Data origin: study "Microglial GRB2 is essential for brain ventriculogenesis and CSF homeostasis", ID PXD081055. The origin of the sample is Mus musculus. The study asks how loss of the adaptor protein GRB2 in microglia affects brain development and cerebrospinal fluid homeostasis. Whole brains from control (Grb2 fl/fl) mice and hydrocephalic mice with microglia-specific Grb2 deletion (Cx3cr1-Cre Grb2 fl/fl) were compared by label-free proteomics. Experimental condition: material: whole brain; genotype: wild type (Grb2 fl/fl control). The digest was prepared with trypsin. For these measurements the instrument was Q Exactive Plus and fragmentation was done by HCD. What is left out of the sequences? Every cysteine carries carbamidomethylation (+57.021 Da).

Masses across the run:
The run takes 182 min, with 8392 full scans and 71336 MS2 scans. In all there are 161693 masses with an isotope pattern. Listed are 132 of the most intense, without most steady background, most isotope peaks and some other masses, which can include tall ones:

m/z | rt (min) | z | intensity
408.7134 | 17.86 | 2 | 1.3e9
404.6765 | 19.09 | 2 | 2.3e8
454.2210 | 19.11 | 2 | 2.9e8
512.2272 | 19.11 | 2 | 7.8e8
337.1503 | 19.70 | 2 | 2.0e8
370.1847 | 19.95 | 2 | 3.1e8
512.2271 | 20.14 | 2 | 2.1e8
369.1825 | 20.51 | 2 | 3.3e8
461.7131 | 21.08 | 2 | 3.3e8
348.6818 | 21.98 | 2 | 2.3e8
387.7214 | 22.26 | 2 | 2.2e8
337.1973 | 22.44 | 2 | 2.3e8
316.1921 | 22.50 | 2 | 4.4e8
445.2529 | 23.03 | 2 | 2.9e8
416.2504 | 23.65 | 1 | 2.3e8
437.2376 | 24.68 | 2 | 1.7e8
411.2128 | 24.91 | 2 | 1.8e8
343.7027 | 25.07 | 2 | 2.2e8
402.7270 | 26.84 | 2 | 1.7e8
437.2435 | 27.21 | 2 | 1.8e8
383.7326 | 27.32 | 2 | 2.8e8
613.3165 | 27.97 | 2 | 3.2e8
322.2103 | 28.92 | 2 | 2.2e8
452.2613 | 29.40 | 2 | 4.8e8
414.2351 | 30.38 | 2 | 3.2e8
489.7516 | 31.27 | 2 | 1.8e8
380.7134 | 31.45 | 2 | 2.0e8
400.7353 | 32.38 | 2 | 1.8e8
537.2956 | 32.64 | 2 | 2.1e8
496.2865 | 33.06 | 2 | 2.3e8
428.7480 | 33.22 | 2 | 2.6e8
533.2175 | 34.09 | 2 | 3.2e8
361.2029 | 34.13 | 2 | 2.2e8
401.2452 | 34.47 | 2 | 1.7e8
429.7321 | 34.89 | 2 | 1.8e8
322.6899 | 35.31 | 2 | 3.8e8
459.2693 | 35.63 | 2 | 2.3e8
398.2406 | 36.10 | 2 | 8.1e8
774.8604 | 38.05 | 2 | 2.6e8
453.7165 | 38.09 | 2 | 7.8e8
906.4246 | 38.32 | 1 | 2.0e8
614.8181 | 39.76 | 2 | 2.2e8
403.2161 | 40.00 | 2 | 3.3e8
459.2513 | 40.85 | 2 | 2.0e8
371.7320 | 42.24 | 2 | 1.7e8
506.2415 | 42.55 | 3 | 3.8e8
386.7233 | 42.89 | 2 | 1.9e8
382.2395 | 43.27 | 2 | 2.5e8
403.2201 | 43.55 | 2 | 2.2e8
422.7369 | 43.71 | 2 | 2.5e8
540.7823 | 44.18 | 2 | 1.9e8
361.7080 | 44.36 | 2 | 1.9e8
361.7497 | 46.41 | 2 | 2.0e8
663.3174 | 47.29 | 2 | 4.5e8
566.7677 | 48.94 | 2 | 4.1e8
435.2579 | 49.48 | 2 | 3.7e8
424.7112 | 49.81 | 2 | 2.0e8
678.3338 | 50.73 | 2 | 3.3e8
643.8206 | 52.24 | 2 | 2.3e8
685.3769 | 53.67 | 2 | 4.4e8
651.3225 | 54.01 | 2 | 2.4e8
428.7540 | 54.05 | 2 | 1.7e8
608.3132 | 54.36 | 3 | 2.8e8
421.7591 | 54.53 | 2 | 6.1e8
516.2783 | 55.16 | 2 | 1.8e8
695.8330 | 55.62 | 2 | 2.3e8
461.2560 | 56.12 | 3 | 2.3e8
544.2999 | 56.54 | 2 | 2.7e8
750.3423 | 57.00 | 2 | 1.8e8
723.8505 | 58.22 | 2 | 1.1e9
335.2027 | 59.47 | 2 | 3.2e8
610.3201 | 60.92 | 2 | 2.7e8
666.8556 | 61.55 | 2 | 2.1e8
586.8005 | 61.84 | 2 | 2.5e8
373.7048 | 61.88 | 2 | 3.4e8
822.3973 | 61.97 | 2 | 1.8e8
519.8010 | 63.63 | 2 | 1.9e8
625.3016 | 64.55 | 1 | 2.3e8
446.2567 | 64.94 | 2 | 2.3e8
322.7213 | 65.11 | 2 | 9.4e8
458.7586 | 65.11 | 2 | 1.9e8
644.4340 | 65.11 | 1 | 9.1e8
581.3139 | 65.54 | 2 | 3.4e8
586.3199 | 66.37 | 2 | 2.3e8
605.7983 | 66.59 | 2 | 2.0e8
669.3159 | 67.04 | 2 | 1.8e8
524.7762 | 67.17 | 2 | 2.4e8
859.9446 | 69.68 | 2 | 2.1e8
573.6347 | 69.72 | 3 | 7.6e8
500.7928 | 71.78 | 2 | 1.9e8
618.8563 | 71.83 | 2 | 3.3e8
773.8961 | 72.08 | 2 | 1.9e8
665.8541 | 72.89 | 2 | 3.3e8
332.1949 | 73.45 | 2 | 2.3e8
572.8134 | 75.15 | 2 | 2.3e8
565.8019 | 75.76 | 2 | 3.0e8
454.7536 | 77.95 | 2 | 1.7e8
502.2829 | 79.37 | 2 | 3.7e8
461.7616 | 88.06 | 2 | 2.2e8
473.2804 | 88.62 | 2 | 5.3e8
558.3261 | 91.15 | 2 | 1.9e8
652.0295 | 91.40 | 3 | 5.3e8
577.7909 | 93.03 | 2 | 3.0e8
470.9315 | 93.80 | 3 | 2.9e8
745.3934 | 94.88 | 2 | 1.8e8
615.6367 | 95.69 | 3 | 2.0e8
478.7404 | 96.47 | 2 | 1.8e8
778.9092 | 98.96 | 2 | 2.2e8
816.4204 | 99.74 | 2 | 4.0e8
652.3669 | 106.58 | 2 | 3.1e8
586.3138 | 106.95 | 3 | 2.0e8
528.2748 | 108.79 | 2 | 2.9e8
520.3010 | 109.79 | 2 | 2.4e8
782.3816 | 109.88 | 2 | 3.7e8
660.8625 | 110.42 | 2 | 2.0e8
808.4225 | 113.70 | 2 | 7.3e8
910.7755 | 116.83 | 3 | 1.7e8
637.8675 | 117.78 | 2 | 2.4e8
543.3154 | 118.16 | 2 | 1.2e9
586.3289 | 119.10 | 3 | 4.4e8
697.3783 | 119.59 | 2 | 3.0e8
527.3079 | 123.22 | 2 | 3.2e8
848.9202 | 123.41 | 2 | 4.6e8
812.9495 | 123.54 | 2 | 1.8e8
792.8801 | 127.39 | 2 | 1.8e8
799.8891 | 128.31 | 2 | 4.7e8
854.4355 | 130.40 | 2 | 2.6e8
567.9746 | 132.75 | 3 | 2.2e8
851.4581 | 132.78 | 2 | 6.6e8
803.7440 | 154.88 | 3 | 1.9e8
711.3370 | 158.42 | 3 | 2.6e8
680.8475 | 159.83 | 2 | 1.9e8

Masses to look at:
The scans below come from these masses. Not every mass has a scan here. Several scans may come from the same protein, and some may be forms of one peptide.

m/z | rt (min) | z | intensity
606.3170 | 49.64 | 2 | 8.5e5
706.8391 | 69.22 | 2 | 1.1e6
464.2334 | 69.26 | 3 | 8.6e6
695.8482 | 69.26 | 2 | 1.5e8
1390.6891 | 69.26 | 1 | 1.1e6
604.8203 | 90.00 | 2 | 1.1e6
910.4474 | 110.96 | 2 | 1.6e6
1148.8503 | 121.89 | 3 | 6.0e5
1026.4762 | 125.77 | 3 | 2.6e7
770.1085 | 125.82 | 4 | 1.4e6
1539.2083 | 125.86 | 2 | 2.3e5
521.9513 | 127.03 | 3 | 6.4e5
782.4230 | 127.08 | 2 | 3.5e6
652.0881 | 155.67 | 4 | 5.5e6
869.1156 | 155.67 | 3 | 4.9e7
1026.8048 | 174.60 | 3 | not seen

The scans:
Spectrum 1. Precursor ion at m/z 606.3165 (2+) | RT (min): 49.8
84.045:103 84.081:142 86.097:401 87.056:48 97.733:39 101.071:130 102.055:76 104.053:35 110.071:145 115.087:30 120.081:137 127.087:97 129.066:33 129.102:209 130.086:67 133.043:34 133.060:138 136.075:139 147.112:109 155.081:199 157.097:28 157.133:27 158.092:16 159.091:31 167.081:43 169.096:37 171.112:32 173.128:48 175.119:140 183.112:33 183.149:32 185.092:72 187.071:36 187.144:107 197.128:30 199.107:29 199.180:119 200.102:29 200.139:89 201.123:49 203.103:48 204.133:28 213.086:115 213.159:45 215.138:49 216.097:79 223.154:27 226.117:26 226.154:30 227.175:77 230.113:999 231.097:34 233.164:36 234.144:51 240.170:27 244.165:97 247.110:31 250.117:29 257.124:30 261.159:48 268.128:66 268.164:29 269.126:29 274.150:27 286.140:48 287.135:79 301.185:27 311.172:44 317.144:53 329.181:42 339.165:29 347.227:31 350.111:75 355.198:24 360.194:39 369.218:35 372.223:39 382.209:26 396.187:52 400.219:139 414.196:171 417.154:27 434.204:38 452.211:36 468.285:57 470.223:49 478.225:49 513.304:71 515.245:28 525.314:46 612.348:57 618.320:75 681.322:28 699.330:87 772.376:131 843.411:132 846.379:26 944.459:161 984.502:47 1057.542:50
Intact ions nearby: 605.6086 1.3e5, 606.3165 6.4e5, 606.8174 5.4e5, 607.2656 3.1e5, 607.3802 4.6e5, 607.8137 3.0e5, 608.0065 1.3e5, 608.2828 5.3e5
Marked peaks: 175.12 y1 +R | 525.31 y5 | 612.35 y6 +S | 772.38 y7 +C | 843.41 y8 +A | 944.46 y9 +T | 1057.54 y10 +L | 155.08 b2 +GP | 268.16 b3 +L | 158.09 y1-17 | 127.09 a2 | 240.17 a3 | 339.17 internal-SGPP | 86.10 imm L/I | 133.04 imm C(cam)
Best candidate: GPLTACSGPPVR
Assignment confidence: 99%
From: Transmembrane protein 198 (Tmem198, Q8BG75)

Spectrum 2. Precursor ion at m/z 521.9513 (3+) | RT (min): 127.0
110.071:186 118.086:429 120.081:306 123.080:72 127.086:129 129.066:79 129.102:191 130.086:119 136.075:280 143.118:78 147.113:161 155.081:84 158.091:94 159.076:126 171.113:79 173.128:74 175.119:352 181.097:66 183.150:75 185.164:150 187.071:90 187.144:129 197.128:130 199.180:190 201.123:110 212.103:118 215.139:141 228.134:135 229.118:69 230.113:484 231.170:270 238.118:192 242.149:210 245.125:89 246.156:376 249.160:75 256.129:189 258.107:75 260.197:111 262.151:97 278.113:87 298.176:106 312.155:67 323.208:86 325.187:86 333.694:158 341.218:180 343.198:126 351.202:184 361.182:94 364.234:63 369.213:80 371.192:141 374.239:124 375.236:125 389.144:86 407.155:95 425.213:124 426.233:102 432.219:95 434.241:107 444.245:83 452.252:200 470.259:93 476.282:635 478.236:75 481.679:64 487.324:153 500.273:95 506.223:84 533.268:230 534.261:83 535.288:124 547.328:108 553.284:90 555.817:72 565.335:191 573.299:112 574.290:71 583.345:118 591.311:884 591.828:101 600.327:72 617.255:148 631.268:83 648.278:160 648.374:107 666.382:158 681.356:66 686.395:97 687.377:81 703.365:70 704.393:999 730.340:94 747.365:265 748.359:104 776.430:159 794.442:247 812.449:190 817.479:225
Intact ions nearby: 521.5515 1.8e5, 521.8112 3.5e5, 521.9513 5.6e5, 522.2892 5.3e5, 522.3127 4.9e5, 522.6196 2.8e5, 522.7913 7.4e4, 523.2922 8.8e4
Marked peaks: 175.12 y1 +R | 262.15 y2 +S | 375.24 y3 +L | 476.28 y4 +T | 591.31 y5 +D | 704.39 y6 +L | 817.48 y7 +L | 242.15 b2 +IQ | 371.19 b3 +E | 534.26 b4 +Y | 747.37 b6 +NV | 158.09 y1-17 | 245.13 y2-17 | 573.30 y5-18 | 574.29 y5-17 | 631.27 b5-17 | 730.34 b6-17 | 343.20 a3 | 389.14 internal-EYN-18 | 407.16 internal-EYN | 506.22 internal-EYNV | 136.08 imm Y
Best candidate: IQEYNVLLDTLSR
Assignment confidence: 99%
From: Alpha-2-macroglobulin receptor-associated protein (Lrpap1, P55302)
Looks chimeric with: GPTITLTQIV (2+, m/z 521.81): 118.09 y1 | 155.08 b2 | 231.17 y2 | 256.13 b3 | 369.21 b4 | 470.26 b5 | 583.35 b6 | 812.45 b8

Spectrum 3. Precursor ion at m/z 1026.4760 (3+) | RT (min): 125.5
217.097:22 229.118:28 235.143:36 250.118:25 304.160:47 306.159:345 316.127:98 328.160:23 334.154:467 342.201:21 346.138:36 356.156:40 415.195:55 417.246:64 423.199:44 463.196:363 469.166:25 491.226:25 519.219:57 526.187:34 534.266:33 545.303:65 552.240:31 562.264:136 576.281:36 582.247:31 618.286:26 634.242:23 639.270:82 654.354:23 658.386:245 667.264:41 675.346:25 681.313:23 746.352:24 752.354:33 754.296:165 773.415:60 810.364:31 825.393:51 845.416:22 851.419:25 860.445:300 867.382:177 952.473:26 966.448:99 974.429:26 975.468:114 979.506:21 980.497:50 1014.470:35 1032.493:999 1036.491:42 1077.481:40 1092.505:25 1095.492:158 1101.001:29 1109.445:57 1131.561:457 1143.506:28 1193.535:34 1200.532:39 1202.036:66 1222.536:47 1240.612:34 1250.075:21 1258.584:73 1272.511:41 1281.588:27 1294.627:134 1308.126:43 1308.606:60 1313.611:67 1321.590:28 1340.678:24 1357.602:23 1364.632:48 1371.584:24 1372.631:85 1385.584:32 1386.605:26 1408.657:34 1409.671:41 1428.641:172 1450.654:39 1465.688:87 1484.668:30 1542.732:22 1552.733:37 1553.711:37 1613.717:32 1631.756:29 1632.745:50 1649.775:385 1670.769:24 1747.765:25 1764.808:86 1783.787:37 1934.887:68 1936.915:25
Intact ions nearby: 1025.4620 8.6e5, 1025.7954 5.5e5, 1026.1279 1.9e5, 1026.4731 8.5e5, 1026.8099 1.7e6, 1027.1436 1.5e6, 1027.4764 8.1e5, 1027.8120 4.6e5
Marked peaks: 304.16 y2 +ER | 417.25 y3 +L | 545.30 y4 +Q | 658.39 y5 +L | 773.42 y6 +D | 860.45 y7 +S | 975.47 y8 +D | 1032.49 y9 +G | 1131.56 y10 +V | 1294.63 y11 +Y | 1408.66 y12 +N | 1465.69 y13 +G | 1552.73 y14 +S | 1649.78 y15 +P | 825.39 y15^2+ | 1764.81 y16 +D | 1934.89 y18 +GI | 1036.49 y19^2+ +H | 1101.00 y20^2+ +E | 1202.04 y22^2+ +SD | 1258.58 y23^2+ +I | 1372.63 y25^2+ +EV | 334.15 b2 +FW | 463.20 b3 +E | 562.26 b4 +V | 675.35 b5 +I | 1143.51 b9 | 1200.53 b10 +G | 1313.61 b11 +I | 1428.64 b12 +D | 1783.79 b16 | 1631.76 y15-18 | 1632.75 y15-17 | 1747.77 y16-17 | 1092.51 y20-17^2+ | 1193.54 y22-17^2+ | 1250.08 y23-17^2+ | 306.16 a2 | 534.27 a4 | 229.12 internal-EV | 316.13 internal-WE | 342.20 internal-EVI | 356.16 internal-PSGN | 415.20 internal-WEV | 423.20 internal-HGID | 469.17 internal-SDEH | 519.22 internal-PSGNY | 618.29 internal-PSGNYV | 1409.67 y12 iso1
Best candidate: FWEVISDEHGIDPSGNYVGDSDLQLER
Assignment confidence: 99%
From: Tubulin beta-3 chain (Tubb3, Q9ERD7)

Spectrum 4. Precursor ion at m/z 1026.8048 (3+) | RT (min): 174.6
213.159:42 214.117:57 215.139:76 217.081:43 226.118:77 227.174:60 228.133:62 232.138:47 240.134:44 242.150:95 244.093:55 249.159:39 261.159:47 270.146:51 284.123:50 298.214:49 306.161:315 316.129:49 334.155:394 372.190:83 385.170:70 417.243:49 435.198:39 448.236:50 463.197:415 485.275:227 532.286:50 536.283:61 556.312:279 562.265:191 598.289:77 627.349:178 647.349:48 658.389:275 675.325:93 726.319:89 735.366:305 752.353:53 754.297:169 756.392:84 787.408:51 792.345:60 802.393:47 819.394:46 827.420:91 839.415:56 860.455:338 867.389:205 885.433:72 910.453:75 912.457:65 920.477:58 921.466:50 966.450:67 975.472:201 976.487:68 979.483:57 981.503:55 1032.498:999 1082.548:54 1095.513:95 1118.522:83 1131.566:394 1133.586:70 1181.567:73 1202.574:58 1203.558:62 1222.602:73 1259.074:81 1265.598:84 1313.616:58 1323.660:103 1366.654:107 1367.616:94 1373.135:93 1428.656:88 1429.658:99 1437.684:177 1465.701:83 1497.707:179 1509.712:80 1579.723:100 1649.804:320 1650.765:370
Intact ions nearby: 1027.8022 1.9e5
Relative to scan 3, this peptide measures about 0.99 Da heavier. Recurring here: that scan's b11, b12, y3, y5, y7, y8, y9 and y10. Moved by the same mass, divided by the ion's charge: that scan's y15 to 1650.77, y23^2+ to 1259.07, y25^2+ to 1373.14.
Marked peaks: 417.24 y3 +LER | 658.39 y5 +LQ | 860.46 y7 +SD | 975.47 y8 +D | 1032.50 y9 +G | 1131.57 y10 +V | 1650.77 y15 | 1259.07 y23^2+ | 1373.14 y25^2+ +EV | 334.16 b2 +FW | 463.20 b3 +E | 562.27 b4 +V | 1313.62 b11 | 1428.66 b12 +D | 756.39 y6-17 | 306.16 a2 | 435.20 a3 | 213.16 internal-VI | 242.15 internal-LQ | 316.13 internal-WE | 1429.66 b12 iso1
Best candidate: FWEVISDEHGIDPSGN[Deamidated]YVGDSDLQLER
Assignment confidence: 65%
Next best: none of these, probability 35%
From: Tubulin beta-3 chain (Tubb3, Q9ERD7), if the peptide is right

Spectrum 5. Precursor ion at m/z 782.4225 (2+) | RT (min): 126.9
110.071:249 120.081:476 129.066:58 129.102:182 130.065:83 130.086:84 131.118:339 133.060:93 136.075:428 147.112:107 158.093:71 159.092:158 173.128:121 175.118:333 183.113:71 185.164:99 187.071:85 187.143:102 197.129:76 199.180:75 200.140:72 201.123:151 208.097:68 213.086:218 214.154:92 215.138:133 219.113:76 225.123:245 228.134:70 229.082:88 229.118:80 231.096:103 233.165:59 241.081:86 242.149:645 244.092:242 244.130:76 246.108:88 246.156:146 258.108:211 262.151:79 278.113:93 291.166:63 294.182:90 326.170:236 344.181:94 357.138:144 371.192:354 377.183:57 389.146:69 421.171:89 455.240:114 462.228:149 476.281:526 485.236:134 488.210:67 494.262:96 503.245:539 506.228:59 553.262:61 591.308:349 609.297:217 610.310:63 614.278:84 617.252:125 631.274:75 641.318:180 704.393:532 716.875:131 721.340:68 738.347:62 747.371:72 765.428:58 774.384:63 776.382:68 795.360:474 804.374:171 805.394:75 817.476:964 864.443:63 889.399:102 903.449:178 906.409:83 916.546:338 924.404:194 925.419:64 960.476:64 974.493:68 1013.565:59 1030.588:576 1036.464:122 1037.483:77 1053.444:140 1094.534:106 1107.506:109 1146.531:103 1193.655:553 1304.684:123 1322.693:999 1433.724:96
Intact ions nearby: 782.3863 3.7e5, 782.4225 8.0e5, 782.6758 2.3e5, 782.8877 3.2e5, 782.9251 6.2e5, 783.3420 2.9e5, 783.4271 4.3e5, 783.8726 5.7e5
Same neutral mass as scan 2, in a different charge state and at about the same time. Shared peaks include scan 2's b3, b6, y1, y2, y4, y5, y6 and y7.
Marked peaks: 175.12 y1 +R | 262.15 y2 +S | 476.28 y4 +TL | 591.31 y5 +D | 704.39 y6 +L | 817.48 y7 +L | 916.55 y8 +V | 1030.59 y9 +N | 1193.66 y10 +Y | 1322.69 y11 +E | 242.15 b2 +IQ | 371.19 b3 +E | 747.37 b6 +YNV | 158.09 y1-17 | 1013.57 y9-17 | 1304.68 y11-18 | 1433.72 y12-17 | 716.88 y12-18^2+ | 225.12 b2-17 | 631.27 b5-17 | 214.15 a2 | 173.13 internal-LS-28 | 183.11 internal-LS-18 | 187.14 internal-TL-28 | 197.13 internal-TL-18 | 201.12 internal-LS | 215.14 internal-TL | 229.12 internal-LD | 258.11 internal-QE | 278.11 internal-YN | 377.18 internal-YNV | 421.17 internal-QEY | 136.08 imm Y
Best candidate: IQEYNVLLDTLSR
Assignment confidence: 99%
From: Alpha-2-macroglobulin receptor-associated protein (Lrpap1, P55302)

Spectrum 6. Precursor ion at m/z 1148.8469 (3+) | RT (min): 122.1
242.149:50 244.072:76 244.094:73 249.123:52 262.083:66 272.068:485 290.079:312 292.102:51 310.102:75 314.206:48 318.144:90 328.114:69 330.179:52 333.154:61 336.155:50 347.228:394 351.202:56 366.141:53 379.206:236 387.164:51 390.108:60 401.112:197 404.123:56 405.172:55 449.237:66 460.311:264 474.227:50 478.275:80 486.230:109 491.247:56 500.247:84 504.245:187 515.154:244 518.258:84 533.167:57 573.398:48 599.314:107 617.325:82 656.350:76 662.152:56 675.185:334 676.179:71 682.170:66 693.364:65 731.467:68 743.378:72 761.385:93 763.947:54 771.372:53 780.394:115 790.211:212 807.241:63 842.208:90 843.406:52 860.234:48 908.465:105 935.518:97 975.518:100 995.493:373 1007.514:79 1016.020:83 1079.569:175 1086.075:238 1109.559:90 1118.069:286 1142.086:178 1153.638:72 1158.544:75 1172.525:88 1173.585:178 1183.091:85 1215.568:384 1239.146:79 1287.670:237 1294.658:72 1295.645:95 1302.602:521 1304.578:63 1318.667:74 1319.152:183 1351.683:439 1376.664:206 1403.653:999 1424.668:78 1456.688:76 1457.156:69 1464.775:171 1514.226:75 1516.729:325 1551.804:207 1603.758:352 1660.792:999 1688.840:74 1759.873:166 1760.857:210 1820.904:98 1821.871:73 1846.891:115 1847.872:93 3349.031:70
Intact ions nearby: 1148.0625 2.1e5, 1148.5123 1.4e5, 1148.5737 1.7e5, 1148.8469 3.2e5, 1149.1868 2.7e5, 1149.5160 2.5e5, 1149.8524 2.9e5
Marked peaks: 347.23 y3 +ISK | 460.31 y4 +L | 573.40 y5 +L | 731.47 y7 +GT | 935.52 y9 +GM[Oxidation] | 1079.57 y11 +GS | 1294.66 y14 +GGT | 1351.68 y15 +G | 1464.78 y16 +L | 1551.80 y17 +S | 1688.84 y18 +H | 1016.02 y21^2+ +QLT | 1118.07 y23^2+ +GF | 1239.15 y25^2+ +LQ[Deamidated] | 1319.15 y26^2+ +C | 1376.66 y27^2+ +D | 1456.69 y28^2+ +C | 290.08 b2 +EC | 533.17 b4 +EN | 1007.51 y21-17^2+ | 1086.08 y23-64^2+ | 1109.56 y23-17^2+ | 1173.59 y24-18^2+ | 272.07 b2-18 | 401.11 b3-18 | 515.15 b4-18 | 675.19 b5-18 | 676.18 b5-17 | 790.21 b6-18 | 262.08 a2 | 314.21 internal-LIS | 333.15 internal-GFQ | 390.11 internal-NCD | 404.12 internal-CEN
Best candidate: ECENCDCLQ[Deamidated]GFQLTHSLGGGTGSGM[Oxidation]GTLLISK
Assignment confidence: 95%
From: Tubulin beta-3 chain (Tubb3, Q9ERD7)

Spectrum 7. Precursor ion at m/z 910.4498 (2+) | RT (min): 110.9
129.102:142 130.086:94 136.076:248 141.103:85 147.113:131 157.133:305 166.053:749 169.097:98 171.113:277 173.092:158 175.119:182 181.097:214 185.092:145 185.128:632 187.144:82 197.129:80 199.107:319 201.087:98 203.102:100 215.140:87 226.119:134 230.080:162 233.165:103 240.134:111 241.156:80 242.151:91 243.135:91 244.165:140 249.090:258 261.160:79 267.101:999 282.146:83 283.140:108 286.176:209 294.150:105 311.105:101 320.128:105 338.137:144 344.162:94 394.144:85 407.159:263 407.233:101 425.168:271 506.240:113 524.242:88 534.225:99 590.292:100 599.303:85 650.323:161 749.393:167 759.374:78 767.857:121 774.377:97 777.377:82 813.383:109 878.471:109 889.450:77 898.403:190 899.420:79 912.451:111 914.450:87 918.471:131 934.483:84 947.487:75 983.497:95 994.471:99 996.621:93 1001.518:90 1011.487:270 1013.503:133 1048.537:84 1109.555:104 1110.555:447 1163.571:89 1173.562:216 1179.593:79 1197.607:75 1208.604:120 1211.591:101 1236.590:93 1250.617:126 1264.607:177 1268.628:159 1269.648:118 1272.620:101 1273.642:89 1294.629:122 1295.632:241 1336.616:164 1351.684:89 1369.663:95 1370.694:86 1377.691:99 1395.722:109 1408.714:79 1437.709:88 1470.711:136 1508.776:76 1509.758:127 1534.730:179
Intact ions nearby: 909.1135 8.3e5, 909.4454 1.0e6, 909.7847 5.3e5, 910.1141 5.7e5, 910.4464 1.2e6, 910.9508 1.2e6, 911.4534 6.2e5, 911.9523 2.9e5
Marked peaks: 166.05 y1 +M[Oxidation] | 267.10 y2 +T | 338.14 y3 +A | 425.17 y4 +S | 524.24 y5 +V | 774.38 y7 +HL | 1001.52 y9 +LN | 1173.56 y11 +GD | 1336.62 y12 +Y | 1534.73 y14 +PT | 767.86 y14^2+ | 185.13 b2 +LA | 286.18 b3 +T | 1395.72 b13 | 203.10 y2-64 | 249.09 y2-18 | 320.13 y3-18 | 407.16 y4-18 | 983.50 y9-18 | 1109.56 y11-64 | 1272.62 y12-64 | 1470.71 y14-64 | 914.45 b9-18 | 157.13 a2 | 136.08 imm Y
Best candidate: LATPTYGDLNHLVSATM[Oxidation]
Assignment confidence: 99%
From: Tubulin beta-3 chain (Tubb3, Q9ERD7)

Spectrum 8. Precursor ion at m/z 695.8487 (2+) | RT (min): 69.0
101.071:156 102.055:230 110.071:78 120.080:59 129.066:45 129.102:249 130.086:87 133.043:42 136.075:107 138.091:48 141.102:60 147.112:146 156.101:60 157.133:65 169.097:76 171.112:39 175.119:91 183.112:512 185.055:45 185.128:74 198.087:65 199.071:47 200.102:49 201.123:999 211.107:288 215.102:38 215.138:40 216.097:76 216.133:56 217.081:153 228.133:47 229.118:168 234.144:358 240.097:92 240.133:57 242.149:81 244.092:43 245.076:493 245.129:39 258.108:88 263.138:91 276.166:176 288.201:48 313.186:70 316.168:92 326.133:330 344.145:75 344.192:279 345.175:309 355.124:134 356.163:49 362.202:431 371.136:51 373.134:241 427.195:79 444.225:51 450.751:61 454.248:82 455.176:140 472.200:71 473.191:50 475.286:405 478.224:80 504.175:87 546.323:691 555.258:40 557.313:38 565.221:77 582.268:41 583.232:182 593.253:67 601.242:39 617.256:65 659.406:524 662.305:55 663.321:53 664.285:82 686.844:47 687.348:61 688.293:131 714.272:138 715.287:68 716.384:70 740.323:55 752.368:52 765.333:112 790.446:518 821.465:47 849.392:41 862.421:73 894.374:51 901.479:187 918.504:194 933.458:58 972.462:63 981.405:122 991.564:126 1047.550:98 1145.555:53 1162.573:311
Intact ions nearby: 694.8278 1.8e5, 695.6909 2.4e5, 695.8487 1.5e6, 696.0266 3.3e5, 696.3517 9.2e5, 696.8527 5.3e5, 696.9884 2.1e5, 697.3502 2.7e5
Marked peaks: 147.11 y1 +K | 234.14 y2 +S | 362.20 y3 +Q | 475.29 y4 +I | 546.32 y5 +A | 659.41 y6 +L | 790.45 y7 +M | 918.50 y8 +Q | 1047.55 y9 +E | 1162.57 y10 +D | 229.12 b2 +EV | 344.15 b3 +D | 473.19 b4 +E | 601.24 b5 +Q | 129.10 y1-18 | 130.09 y1-17 | 216.13 y2-18 | 344.19 y3-18 | 345.18 y3-17 | 901.48 y8-17 | 450.75 y8-18^2+ | 1145.56 y10-17 | 211.11 b2-18 | 326.13 b3-18 | 455.18 b4-18 | 583.23 b5-18 | 714.27 b6-18 | 102.06 a1 | 201.12 a2 | 686.84 p-18^2+ | 157.13 internal-LA-28 | 185.13 internal-LA | 198.09 internal-QS-18 | 215.10 internal-VD | 216.10 internal-QS | 217.08 internal-DE-28 | 240.10 internal-EQ-18 | 242.15 internal-IQ | 245.08 internal-DE | 245.13 internal-ML | 258.11 internal-EQ | 313.19 internal-AIQ | 316.17 internal-MLA | 355.12 internal-DEQ-18 | 373.13 internal-DEQ | 444.23 internal-QMLA | 472.20 internal-VDEQ | 504.18 internal-DEQM | 101.07 imm Q | 687.35 p-18^2+ iso1
Best candidate: EVDEQMLAIQSK
Assignment confidence: 99%
From: Tubulin beta-3 chain (Tubb3, Q9ERD7)

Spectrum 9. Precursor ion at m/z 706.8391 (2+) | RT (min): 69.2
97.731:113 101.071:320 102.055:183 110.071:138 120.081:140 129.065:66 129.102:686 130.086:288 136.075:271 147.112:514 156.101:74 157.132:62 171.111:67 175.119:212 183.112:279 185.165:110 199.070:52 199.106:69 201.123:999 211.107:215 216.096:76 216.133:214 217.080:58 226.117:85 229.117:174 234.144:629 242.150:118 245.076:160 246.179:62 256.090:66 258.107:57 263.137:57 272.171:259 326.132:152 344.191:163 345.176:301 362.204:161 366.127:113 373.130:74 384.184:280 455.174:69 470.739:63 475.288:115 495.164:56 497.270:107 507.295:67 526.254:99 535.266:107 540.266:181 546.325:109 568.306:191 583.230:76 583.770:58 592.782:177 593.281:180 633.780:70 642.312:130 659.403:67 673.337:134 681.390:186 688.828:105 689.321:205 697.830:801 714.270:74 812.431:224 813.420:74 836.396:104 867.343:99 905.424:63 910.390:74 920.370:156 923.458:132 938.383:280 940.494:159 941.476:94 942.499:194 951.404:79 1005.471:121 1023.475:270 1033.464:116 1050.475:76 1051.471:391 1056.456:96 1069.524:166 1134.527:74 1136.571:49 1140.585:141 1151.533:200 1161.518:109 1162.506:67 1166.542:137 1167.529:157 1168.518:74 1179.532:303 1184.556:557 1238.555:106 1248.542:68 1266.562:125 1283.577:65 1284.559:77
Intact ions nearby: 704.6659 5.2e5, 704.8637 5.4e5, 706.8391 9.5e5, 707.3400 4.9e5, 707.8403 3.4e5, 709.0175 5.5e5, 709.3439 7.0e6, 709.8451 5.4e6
Marked peaks: no ion series assigned
Best candidate: no confident match

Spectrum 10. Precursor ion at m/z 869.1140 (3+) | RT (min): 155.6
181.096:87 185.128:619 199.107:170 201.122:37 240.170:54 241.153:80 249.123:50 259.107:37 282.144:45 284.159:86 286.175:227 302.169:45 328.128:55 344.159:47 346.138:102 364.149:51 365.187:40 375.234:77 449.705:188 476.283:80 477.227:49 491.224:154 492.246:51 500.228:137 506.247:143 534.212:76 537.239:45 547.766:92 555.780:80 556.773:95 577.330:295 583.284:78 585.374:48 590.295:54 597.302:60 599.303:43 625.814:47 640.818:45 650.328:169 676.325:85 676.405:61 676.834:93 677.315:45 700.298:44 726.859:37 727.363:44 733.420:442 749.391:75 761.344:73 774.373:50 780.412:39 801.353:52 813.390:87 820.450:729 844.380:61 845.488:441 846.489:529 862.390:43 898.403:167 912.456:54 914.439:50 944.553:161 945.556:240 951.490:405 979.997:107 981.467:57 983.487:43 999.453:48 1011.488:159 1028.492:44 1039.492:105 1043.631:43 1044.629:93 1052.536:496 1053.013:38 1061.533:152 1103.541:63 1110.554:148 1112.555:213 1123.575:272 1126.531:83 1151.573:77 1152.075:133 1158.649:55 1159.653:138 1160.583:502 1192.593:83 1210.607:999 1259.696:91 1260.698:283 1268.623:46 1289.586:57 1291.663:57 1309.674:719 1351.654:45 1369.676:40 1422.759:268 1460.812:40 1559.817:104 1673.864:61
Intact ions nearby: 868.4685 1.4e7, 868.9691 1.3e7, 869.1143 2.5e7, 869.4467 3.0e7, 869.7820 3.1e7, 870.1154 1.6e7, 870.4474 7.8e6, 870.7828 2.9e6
Relative to scan 7, the neutral mass is about 785.44 Da heavier. The peaks in common include that scan's b2 and b3. Moved by the same mass: scan 7's y1 to 951.49 (y9 here), y2 to 1052.54 (y10 here), y3 to 1123.58 (y11 here), y4 to 1210.61 (y12 here), y5 to 1309.67 (y13 here).
Marked peaks: 375.23 y3 +SLR | 476.28 y4 +T | 577.33 y5 +T | 733.42 y7 +GV | 820.45 y8 +S | 951.49 y9 +M | 1052.54 y10 +T | 1123.58 y11 +A | 1210.61 y12 +S | 1309.67 y13 +V | 1422.76 y14 +L | 1559.82 y15 +H | 780.41 y15^2+ | 1673.86 y16 +N | 980.00 y19^2+ +GDL | 1061.53 y20^2+ +Y | 1160.58 y22^2+ +PT | 185.13 b2 +LA | 286.18 b3 +T | 1192.59 y12-18 | 1291.66 y13-18 | 1053.01 y20-17^2+ | 1103.54 y21-17^2+ | 1151.57 y22-18^2+ | 1152.08 y22-17^2+ | 1028.49 b10-18 | 583.28 b11-18^2+ | 181.10 internal-TP-18 | 199.11 internal-TP | 201.12 internal-VT | 284.16 internal-VTT-18 | 302.17 internal-VTT
Best candidate: LATPTYGDLNHLVSATMSGVTTSLR
Assignment confidence: 99%
From: Tubulin beta-3 chain (Tubb3, Q9ERD7)

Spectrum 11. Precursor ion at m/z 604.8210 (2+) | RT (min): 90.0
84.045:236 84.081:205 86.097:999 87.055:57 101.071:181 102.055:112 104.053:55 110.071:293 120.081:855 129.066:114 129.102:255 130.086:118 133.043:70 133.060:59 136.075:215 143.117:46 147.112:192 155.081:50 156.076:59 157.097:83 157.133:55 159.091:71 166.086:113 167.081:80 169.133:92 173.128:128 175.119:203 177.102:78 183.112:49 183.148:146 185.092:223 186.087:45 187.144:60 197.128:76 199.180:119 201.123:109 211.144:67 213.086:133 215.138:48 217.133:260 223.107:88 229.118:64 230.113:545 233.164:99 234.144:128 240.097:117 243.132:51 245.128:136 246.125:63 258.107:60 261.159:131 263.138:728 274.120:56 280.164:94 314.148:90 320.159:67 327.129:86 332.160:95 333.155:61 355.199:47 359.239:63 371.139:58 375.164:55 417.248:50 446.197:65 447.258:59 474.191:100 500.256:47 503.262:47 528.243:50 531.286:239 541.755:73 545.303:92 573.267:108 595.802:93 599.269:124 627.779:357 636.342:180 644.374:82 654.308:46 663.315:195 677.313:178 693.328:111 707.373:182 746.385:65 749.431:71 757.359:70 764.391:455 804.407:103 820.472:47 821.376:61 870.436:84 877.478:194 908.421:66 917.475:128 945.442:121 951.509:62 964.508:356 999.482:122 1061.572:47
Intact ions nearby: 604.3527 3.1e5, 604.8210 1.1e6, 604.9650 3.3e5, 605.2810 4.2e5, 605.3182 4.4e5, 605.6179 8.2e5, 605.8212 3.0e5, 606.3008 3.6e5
Marked peaks: 147.11 y1 +K | 234.14 y2 +S | 447.26 y4 +NV | 707.37 y6 +PY | 764.39 y7 +G | 877.48 y8 +L | 964.51 y9 +S | 531.29 y10^2+ +P | 245.13 b2 +FP | 332.16 b3 +S | 129.10 y1-18 | 130.09 y1-17 | 746.39 y7-18 | 314.15 b3-18 | 217.13 a2 | 355.20 internal-PSLG | 375.16 internal-PYN | 84.08 imm K-17 | 86.10 imm L/I | 87.06 imm N | 120.08 imm F | 136.08 imm Y
Best candidate: FPSLGPYNVSK
Assignment confidence: 99%
From: Dehydrogenase/reductase SDR family member 4 (Dhrs4, Q99LB2)

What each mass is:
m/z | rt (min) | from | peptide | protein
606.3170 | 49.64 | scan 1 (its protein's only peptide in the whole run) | GPLTACSGPPVR | Tmem198 (rests on one peptide)
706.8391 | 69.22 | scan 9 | unassigned | -
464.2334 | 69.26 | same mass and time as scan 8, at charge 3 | EVDEQMLAIQSK | Tubb3
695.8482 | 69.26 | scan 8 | EVDEQMLAIQSK | Tubb3
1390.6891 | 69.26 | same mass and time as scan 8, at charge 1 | EVDEQMLAIQSK | Tubb3
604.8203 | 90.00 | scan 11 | FPSLGPYNVSK | Dhrs4
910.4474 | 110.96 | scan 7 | LATPTYGDLNHLVSATM[Oxidation] | Tubb3
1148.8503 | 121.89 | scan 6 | ECENCDCLQ[Deamidated]GFQLTHSLGGGTGSGM[Oxidation]GTLLISK | Tubb3
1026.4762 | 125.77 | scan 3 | FWEVISDEHGIDPSGNYVGDSDLQLER | Tubb3
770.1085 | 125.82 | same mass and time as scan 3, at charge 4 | FWEVISDEHGIDPSGNYVGDSDLQLER | Tubb3
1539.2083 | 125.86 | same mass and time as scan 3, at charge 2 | FWEVISDEHGIDPSGNYVGDSDLQLER | Tubb3
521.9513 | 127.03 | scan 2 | IQEYNVLLDTLSR | Lrpap1
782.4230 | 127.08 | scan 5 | IQEYNVLLDTLSR | Lrpap1
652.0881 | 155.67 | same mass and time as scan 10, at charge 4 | LATPTYGDLNHLVSATMSGVTTSLR | Tubb3
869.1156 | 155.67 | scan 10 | LATPTYGDLNHLVSATMSGVTTSLR | Tubb3
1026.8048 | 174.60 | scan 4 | FWEVISDEHGIDPSGN[Deamidated]YVGDSDLQLER (uncertain) | Tubb3, if the peptide is right

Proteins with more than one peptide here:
- Scans 3, 6, 7, 8 and 10: 5 peptides of Tubulin beta-3 chain (Tubb3, Q9ERD7). These scans cover residues 20-46, 123-154, 217-241 and 325-336 of its 450 residues. Scan 4 may belong here too.